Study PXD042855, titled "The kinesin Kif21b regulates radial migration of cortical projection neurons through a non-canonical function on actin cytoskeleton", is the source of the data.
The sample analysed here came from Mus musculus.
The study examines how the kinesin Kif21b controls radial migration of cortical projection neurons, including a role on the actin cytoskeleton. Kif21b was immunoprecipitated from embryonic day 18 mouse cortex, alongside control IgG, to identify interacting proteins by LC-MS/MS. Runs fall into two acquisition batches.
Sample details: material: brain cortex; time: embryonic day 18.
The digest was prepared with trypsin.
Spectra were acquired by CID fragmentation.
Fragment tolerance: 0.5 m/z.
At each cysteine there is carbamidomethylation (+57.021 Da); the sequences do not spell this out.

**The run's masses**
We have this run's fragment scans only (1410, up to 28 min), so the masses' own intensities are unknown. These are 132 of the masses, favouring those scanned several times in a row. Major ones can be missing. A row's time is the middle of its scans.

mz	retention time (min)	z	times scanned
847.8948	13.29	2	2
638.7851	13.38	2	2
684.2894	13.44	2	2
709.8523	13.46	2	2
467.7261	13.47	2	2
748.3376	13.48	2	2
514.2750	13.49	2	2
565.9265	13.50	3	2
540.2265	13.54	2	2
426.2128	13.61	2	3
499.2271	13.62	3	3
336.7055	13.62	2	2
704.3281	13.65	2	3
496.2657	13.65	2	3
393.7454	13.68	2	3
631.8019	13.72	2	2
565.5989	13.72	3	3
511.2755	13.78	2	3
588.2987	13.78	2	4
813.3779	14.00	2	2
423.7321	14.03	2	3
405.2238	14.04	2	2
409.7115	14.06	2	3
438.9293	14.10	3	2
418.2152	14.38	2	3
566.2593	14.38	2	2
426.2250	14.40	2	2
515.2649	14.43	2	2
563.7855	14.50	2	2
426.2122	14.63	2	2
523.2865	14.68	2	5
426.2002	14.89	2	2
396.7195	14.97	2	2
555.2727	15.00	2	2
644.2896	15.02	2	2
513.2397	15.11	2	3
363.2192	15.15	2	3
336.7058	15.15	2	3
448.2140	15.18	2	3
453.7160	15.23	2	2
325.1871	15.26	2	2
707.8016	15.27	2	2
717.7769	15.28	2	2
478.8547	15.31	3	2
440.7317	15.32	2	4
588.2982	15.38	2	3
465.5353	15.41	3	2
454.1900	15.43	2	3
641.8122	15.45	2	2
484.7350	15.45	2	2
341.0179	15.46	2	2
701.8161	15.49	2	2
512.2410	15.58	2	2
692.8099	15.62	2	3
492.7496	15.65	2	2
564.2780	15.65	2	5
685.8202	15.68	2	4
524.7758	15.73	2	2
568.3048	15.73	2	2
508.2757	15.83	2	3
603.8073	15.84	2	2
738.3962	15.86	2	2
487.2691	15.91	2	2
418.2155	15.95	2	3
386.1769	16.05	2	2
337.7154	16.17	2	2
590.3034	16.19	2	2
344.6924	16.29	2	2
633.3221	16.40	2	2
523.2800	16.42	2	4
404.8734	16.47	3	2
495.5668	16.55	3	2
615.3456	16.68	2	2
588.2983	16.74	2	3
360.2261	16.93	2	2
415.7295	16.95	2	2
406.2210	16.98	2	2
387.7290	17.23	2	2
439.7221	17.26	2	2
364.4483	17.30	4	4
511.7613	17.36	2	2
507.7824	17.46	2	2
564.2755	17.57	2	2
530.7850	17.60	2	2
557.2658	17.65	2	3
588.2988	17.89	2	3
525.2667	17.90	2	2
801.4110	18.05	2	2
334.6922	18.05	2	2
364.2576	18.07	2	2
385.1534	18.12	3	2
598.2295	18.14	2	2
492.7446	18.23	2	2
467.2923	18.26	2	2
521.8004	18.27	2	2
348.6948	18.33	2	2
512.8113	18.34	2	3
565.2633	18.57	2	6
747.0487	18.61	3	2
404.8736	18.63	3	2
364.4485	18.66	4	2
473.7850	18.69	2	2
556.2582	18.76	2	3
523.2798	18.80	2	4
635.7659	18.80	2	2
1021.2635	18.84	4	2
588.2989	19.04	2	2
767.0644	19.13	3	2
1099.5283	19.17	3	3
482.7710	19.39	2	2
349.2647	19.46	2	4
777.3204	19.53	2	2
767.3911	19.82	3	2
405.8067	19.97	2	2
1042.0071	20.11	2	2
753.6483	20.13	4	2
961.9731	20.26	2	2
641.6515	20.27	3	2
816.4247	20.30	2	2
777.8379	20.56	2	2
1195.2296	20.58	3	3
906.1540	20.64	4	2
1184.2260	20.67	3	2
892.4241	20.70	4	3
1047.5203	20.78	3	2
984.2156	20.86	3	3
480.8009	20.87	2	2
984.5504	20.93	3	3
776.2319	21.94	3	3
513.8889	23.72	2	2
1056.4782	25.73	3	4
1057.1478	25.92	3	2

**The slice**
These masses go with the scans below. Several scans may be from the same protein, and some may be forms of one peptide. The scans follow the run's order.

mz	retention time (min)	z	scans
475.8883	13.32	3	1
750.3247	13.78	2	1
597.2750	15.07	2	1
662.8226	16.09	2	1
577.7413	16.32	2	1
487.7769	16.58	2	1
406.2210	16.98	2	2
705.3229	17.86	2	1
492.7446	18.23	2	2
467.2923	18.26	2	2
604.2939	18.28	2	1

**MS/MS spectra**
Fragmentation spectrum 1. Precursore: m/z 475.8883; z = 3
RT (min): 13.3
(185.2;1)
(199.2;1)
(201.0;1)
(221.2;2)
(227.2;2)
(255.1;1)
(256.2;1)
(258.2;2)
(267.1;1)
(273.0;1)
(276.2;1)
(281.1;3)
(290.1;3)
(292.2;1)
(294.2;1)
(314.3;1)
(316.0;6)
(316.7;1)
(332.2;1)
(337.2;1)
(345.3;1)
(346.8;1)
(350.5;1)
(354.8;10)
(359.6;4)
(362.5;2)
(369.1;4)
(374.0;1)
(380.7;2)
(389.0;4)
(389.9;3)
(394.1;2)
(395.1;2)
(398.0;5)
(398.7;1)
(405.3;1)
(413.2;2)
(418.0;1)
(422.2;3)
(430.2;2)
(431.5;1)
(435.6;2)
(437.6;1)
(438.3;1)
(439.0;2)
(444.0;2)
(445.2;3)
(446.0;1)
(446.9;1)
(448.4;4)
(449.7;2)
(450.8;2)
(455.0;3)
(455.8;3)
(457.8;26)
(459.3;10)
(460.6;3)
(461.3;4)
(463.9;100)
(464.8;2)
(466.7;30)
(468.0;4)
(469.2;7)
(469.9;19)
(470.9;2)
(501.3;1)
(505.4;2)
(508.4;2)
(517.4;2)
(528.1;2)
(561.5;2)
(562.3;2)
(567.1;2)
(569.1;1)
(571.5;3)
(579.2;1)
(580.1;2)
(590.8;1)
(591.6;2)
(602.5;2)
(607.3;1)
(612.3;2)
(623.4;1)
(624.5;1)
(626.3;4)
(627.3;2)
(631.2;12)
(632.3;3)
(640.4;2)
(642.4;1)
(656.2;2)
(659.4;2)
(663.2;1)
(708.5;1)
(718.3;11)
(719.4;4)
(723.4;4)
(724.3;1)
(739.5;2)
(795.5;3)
Best candidate: EHLQAESPEEEK (prob. 99%)
Protein: Kinesin-like protein KIF21B (Kif21b, Q9QXL1)
Assigned peaks: y2-18 = 258.2, b6^2+ = 354.8, precursor-18^3+ = 469.9, y5 = 631.2, y5 isotope = 632.3, y6 = 718.3, y6 isotope = 719.4

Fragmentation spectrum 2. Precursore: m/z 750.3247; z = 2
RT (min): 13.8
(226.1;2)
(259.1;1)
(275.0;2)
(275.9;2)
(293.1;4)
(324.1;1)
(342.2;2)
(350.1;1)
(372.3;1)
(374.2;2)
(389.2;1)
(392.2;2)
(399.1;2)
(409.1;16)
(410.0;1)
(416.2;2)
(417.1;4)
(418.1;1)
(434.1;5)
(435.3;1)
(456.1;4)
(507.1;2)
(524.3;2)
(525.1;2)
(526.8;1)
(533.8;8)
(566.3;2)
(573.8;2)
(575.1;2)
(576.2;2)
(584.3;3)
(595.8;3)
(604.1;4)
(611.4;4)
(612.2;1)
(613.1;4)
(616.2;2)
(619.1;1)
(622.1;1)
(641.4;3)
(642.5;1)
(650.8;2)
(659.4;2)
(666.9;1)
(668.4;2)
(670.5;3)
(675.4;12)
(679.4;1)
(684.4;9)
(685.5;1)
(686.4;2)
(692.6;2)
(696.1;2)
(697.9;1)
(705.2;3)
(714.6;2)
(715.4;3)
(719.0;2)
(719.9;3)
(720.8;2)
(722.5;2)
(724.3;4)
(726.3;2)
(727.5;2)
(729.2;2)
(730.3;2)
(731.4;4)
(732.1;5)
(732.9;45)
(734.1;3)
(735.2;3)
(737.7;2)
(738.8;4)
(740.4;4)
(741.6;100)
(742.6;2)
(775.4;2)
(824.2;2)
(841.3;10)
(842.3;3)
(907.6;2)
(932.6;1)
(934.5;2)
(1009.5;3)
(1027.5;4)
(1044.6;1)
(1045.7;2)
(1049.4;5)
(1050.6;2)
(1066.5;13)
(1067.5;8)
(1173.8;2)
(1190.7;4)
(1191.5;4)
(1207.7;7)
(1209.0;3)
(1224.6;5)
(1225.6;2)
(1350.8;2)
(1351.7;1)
Best candidate: QFGTPKPCQYCN (prob. 99%)
Protein: Protein FAM76B (Fam76b, Q80XP8)
Assigned peaks: y2 = 293.1, b4-18 = 416.2, b4-17 = 417.1, b4-17 isotope = 418.1, b4 = 434.1, b4 isotope = 435.3, y3 = 456.1, y8^2+ = 533.8, b6-18 = 641.4, b6-18 isotope = 642.5, b6 = 659.4, b11-18^2+ = 675.4, b11^2+ = 684.4, y11^2+ = 686.4, y5-18 = 726.3, precursor-18^2+ = 741.6, y6 = 841.3, y6 isotope = 842.3, b9-17 = 1027.5, y8-17 = 1049.4, y8-17 isotope = 1050.6, y8 = 1066.5, y8 isotope = 1067.5, b10-17 = 1190.7, b10-17 isotope = 1191.5, y10 = 1224.6, y10 isotope = 1225.6

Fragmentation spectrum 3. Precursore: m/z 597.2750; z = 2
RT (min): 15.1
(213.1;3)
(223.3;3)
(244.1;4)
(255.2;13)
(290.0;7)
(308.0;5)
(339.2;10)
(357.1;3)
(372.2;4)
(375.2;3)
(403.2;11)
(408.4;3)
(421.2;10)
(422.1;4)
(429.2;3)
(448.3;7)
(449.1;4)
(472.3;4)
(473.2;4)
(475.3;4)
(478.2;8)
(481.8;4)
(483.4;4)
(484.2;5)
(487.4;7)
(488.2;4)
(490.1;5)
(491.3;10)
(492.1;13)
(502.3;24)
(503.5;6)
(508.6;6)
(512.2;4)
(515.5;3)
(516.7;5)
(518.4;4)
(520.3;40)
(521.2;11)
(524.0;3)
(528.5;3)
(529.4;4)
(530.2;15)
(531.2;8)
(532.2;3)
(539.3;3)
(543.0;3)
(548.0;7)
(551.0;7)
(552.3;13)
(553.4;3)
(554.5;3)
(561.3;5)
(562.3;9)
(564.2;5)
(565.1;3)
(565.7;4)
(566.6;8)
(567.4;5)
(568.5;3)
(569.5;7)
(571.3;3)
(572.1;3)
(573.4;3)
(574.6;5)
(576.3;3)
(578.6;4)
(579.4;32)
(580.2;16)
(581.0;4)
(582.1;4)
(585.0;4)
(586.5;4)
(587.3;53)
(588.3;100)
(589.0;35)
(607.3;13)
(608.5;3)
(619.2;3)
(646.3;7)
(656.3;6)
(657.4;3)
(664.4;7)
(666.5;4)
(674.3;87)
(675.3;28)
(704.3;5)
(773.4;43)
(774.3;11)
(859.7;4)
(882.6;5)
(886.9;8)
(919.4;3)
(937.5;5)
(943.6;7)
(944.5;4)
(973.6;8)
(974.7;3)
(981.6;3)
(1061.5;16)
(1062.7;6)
Best candidate: GYSLVSGGTDTH (prob. 99%)
Protein: Serine hydroxymethyltransferase, mitochondrial (Shmt2, Q9CZN7)
Assigned peaks: b3 = 308.0, y3 = 372.2, b4-18 = 403.2, b4 = 421.2, y4 = 473.2, b5-18 = 502.3, b5-18 isotope = 503.5, y5-18 = 512.2, b5 = 520.3, b5 isotope = 521.2, y5 = 530.2, a6 = 579.4, y6 = 587.3, precursor-18^2+ = 588.3, b6 = 607.3, b7-18 = 646.3, y7-18 = 656.3, y7-18 isotope = 657.4, b7 = 664.4, y7 = 674.3, y7 isotope = 675.3, y8 = 773.4, y8 isotope = 774.3, b10-18 = 919.4

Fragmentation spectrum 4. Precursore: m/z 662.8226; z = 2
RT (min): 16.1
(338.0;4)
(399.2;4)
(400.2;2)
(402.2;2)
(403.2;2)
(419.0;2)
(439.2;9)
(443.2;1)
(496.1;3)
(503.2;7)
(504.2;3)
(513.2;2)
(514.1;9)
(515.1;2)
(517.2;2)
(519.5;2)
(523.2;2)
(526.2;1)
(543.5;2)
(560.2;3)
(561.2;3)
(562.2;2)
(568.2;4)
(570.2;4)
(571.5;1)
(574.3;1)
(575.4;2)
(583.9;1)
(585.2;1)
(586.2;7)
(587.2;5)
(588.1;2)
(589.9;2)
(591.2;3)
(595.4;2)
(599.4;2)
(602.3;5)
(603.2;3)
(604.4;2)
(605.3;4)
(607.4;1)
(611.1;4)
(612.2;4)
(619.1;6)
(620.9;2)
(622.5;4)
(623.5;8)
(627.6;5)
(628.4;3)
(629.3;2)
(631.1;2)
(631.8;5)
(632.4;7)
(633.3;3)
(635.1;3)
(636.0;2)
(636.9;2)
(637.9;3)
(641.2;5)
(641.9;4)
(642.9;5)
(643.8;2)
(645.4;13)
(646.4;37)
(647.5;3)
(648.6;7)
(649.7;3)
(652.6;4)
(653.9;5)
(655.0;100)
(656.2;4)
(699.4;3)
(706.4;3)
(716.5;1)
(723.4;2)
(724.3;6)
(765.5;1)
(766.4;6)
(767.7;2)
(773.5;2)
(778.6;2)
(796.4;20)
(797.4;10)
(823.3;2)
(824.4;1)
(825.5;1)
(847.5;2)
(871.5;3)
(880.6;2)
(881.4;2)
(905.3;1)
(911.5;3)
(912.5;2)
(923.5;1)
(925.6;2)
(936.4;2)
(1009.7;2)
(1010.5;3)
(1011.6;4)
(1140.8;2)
Best candidate: SVEEDYVTNIR (prob. 85%)
Protein: DnaJ homolog subfamily B member 14 (Dnajb14, Q149L6)
Assigned peaks: y4 = 503.2, y4 isotope = 504.2, b5 = 560.2, y5 = 602.3

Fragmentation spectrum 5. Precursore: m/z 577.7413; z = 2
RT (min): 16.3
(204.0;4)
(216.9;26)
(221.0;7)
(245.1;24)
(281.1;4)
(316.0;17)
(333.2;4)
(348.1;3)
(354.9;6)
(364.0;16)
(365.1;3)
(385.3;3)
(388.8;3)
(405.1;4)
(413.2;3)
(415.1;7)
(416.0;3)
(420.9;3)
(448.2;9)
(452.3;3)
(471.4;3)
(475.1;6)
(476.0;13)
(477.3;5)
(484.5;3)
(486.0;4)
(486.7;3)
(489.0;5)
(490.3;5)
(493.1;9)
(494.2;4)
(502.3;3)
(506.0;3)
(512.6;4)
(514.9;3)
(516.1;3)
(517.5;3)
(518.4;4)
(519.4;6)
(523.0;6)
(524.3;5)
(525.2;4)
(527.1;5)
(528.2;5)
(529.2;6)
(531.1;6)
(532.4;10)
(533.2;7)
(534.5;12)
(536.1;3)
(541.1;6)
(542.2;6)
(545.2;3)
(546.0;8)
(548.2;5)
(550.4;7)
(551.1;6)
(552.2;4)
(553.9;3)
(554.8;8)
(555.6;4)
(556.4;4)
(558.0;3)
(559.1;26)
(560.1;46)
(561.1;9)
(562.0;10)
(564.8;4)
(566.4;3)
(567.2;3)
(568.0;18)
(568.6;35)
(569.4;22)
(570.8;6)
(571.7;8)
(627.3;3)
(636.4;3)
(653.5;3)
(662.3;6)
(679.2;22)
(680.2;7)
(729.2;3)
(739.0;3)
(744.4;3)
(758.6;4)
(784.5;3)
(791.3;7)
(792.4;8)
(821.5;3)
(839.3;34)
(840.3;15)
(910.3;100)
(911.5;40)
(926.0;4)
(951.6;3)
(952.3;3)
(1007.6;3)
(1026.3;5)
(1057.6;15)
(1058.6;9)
Best candidate: PFACWECGK (prob. 99%)
Protein: Zinc finger protein 444 (Zfp444, Q3TDV8)
Assigned peaks: y2 = 204.0, b2 = 245.1, b3 = 316.0, y3 = 364.0, y3 isotope = 365.1, a4 = 448.2, b4 = 476.0, y4 = 493.1, y4 isotope = 494.2, precursor-18^2+ = 568.6, y5 = 679.2, y5 isotope = 680.2, b6 = 791.3, y6 = 839.3, y6 isotope = 840.3, y7 = 910.3, y7 isotope = 911.5, y8 = 1057.6, y8 isotope = 1058.6

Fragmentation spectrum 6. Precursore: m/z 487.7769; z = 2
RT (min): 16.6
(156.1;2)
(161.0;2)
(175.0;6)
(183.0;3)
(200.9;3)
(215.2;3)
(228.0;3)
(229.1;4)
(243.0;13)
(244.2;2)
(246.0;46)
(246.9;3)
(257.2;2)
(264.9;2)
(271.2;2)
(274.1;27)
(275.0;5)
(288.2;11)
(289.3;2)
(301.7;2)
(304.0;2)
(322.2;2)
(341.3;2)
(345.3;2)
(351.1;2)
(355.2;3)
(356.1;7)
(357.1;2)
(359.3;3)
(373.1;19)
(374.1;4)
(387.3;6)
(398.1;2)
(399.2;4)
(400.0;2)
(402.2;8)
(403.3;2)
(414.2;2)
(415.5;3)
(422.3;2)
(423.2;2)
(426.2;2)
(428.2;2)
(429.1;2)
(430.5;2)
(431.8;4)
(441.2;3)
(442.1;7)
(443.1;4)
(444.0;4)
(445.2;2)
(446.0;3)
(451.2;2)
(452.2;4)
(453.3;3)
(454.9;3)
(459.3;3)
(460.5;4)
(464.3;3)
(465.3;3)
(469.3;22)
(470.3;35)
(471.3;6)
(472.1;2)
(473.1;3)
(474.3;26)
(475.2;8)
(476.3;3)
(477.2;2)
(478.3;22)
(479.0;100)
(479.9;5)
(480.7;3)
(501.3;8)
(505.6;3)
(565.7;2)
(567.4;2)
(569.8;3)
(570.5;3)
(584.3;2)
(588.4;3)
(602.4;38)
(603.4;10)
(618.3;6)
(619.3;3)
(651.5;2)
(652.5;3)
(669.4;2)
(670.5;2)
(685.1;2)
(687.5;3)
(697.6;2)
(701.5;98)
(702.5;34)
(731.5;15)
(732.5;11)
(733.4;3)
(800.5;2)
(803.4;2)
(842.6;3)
Best candidate: ICLGSGIVR (prob. 45%)
Protein: Tetratricopeptide repeat protein 14 (Ttc14, Q9CSP9), if the peptide is right
Assigned peaks: a2 = 246.0, b2 or y2 = 274.1, a3 = 359.3, precursor-18^2+ = 479.0, y7 = 701.5, y7 isotope = 702.5, b8 = 800.5

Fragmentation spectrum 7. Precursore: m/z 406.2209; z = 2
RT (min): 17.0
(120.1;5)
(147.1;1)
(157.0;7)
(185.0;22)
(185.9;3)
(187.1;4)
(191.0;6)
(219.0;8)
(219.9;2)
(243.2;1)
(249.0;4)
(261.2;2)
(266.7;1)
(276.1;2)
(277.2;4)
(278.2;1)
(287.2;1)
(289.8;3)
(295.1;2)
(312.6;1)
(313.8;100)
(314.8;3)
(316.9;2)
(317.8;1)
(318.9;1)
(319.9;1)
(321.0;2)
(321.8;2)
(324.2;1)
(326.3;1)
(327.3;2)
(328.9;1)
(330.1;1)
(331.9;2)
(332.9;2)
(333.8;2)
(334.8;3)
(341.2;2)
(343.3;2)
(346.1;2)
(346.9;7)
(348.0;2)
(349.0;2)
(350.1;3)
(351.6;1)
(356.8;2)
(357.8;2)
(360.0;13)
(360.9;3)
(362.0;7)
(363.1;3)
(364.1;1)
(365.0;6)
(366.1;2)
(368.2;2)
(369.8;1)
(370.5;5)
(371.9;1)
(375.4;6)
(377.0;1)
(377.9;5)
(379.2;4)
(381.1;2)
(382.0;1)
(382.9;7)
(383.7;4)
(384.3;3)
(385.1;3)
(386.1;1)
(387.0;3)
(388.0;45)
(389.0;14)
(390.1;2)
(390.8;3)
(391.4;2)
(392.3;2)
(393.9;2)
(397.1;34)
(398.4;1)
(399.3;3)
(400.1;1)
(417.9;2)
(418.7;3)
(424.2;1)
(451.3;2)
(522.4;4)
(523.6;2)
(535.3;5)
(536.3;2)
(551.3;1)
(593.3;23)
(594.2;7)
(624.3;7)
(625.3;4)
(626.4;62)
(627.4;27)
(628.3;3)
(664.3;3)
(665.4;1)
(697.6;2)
Best candidate: FAAFVEK (prob. 60%)
Protein: Albumin (ALB, P02768, Homo sapiens), a common contaminant, if the peptide is right
Assigned peaks: a2 = 191.0, b2 = 219.0, y2 = 276.1, precursor-18^2+ = 397.1, y4 = 522.4, y5 = 593.3, y5 isotope = 594.2, y6 = 664.3, y6 isotope = 665.4

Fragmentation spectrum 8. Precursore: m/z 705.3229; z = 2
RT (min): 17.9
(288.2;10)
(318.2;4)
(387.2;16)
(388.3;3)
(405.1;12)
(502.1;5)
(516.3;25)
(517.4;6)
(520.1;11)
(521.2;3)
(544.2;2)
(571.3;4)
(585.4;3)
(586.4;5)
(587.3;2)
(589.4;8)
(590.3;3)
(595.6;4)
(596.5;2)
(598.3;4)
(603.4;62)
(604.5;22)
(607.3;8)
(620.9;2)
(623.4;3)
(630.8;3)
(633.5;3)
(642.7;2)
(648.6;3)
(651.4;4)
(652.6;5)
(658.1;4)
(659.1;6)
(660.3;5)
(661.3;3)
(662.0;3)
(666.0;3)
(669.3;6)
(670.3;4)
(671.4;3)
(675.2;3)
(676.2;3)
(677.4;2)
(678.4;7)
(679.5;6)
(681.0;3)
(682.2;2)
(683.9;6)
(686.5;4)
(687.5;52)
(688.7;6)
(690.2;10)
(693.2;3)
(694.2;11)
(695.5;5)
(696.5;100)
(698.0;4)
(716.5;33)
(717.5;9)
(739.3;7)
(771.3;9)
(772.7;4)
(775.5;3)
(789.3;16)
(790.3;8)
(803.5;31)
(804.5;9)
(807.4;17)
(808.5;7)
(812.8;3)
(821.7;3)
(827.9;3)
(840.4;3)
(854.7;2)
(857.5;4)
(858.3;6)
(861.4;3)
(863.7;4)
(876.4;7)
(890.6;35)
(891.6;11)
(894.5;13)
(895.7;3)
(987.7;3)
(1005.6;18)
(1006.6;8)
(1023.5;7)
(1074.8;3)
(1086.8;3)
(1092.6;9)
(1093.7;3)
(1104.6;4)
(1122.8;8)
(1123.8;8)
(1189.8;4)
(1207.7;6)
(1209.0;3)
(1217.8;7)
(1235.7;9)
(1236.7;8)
Best candidate: SDDSDSSLSEVLR (prob. 99%)
Protein: Kinesin-like protein KIF21B (Kif21b, Q9QXL1)
Assigned peaks: y2 = 288.2, b3 = 318.2, y3 or b4-18 = 387.2, b4 = 405.1, b5-18 = 502.1, y4 = 516.3, y4 isotope = 517.4, b5 = 520.1, b5 isotope = 521.2, y5-18 = 585.4, y5 = 603.4, b6 = 607.3, b7-18 = 676.2, b7 = 694.2, precursor-18^2+ = 696.5, y6 = 716.5, y6 isotope = 717.5, b8-18 = 789.3, b8-18 isotope = 790.3, y7 = 803.5, y7 isotope = 804.5, b8 = 807.4, b8 isotope = 808.5, b9-18 = 876.4, y8 = 890.6, y8 isotope = 891.6, b9 = 894.5, y9 = 1005.6, y9 isotope = 1006.6, b10 = 1023.5, y10 = 1092.6, y10 isotope = 1093.7, b12 = 1235.7, b12 isotope = 1236.7

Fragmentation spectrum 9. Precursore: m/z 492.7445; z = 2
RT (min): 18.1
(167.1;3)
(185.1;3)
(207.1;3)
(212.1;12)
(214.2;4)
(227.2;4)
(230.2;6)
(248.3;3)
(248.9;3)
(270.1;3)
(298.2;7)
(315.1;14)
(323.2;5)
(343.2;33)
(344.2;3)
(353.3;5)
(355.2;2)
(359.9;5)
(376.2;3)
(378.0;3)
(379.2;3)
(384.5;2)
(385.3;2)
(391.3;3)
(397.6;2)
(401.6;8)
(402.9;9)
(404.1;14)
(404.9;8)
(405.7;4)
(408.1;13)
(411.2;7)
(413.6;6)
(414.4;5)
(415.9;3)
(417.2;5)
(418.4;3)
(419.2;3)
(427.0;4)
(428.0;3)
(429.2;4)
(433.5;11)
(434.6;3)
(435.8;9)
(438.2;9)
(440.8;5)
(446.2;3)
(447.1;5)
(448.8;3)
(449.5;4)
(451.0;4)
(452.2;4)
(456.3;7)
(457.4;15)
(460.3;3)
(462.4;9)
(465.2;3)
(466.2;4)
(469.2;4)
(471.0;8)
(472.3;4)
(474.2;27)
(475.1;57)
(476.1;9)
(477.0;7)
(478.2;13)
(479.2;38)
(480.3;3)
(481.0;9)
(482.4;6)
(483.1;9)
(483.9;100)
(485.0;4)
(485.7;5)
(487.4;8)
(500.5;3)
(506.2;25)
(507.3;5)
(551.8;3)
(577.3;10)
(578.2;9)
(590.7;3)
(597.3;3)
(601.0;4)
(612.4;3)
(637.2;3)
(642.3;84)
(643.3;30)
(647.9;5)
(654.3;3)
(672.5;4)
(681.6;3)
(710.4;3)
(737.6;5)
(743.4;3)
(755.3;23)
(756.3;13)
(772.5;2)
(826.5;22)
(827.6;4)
Best candidate: ASALYACTK (prob. 99%)
Protein: Protein FAM76B (Fam76b, Q80XP8)
Assigned peaks: b3-18 = 212.1, b4 = 343.2, y3 = 408.1, y8^2+ = 457.4, a5 = 478.2, y4 = 479.2, y4 isotope = 480.3, precursor-18^2+ = 483.9, b5 = 506.2, b5 isotope = 507.3, b6 = 577.3, y5 = 642.3, y5 isotope = 643.3, y6 = 755.3, y6 isotope = 756.3, y7 = 826.5, y7 isotope = 827.6

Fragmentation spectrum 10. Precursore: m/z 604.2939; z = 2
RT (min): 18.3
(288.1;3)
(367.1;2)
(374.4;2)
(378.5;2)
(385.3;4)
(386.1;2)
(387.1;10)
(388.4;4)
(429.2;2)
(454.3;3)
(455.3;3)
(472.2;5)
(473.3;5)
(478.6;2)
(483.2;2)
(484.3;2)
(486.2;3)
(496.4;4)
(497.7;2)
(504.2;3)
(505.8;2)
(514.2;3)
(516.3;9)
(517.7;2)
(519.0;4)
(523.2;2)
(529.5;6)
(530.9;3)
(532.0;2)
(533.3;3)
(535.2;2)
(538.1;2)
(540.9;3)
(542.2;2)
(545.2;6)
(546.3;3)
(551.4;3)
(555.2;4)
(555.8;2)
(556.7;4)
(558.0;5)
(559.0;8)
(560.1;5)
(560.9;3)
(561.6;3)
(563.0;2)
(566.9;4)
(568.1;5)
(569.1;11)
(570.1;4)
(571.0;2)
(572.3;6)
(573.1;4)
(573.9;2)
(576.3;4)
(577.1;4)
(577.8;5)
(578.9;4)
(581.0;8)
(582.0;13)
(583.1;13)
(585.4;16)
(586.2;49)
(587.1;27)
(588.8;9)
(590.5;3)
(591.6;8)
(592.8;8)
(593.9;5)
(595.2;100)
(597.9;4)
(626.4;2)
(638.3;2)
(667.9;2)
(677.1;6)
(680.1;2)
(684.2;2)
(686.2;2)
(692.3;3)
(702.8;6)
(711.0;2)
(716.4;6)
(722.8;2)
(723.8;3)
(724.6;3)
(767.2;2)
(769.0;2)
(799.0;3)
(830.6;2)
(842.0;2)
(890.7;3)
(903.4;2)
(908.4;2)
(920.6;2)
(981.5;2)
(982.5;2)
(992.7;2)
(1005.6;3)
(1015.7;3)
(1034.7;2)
Compared with scan 8, the neutral mass is about 202.06 Da lighter. Recurring here: that scan's y2, y4 and y6. Moved by the same mass: that scan's b9 to 692.3 (b7 here).
Best candidate: DSDSSLSEVLR (prob. 95%)
Protein: Kinesin-like protein KIF21B (Kif21b, Q9QXL1)
Assigned peaks: y2 = 288.1, b4-18 or y3 = 387.1, y4 = 516.3, y5-18 = 585.4, y5-17 = 586.2, precursor-18^2+ = 595.2, b7 = 692.3, y6 = 716.4

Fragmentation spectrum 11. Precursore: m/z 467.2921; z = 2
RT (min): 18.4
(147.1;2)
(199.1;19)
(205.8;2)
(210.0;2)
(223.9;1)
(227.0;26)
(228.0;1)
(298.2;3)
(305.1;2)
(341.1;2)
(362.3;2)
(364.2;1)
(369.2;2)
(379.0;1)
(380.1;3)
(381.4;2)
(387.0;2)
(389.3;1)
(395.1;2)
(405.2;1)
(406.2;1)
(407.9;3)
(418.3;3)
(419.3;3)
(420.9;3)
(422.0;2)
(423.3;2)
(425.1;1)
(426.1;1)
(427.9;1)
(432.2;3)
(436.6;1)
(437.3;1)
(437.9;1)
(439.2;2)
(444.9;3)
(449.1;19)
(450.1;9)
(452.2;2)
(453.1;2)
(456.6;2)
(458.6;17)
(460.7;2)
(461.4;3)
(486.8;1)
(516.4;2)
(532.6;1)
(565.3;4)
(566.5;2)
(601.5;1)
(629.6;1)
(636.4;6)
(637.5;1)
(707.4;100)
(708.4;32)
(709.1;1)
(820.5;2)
Best candidate: IIAAFIGTK (prob. 99%)
Protein: Protein FAM76B (Fam76b, Q80XP8)
Assigned peaks: a2 = 199.1, b2 = 227.0, b3 = 298.2, y4 = 418.3, precursor-18^2+ = 458.6, y5 = 565.3, y5 isotope = 566.5, y6 = 636.4, y6 isotope = 637.5, y7 = 707.4, y7 isotope = 708.4

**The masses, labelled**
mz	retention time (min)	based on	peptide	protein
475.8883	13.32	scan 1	EHLQAESPEEEK	Kif21b
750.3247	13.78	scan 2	QFGTPKPCQYCN	Fam76b
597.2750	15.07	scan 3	GYSLVSGGTDTH	Shmt2
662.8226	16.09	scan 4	SVEEDYVTNIR	Dnajb14
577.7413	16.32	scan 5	PFACWECGK	Zfp444
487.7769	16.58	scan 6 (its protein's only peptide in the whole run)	ICLGSGIVR (only a guess)	Ttc14, if the peptide is right (rests on one peptide)
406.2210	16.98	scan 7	FAAFVEK (uncertain)	ALB of Homo sapiens, a contaminant, if the peptide is right
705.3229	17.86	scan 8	SDDSDSSLSEVLR	Kif21b
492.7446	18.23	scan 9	ASALYACTK	Fam76b
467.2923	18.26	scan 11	IIAAFIGTK	Fam76b
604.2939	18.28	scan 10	DSDSSLSEVLR	Kif21b

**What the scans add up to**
- Scans 1, 8 and 10: 3 peptides of Kinesin-like protein KIF21B (Kif21b, Q9QXL1). These scans cover residues 963-974 and 1271-1283 of its 1668 residues.
- Scans 2, 9 and 11: 3 peptides of Protein FAM76B (Fam76b, Q80XP8). These scans cover residues 3-11 and 66-86 of its 339 residues.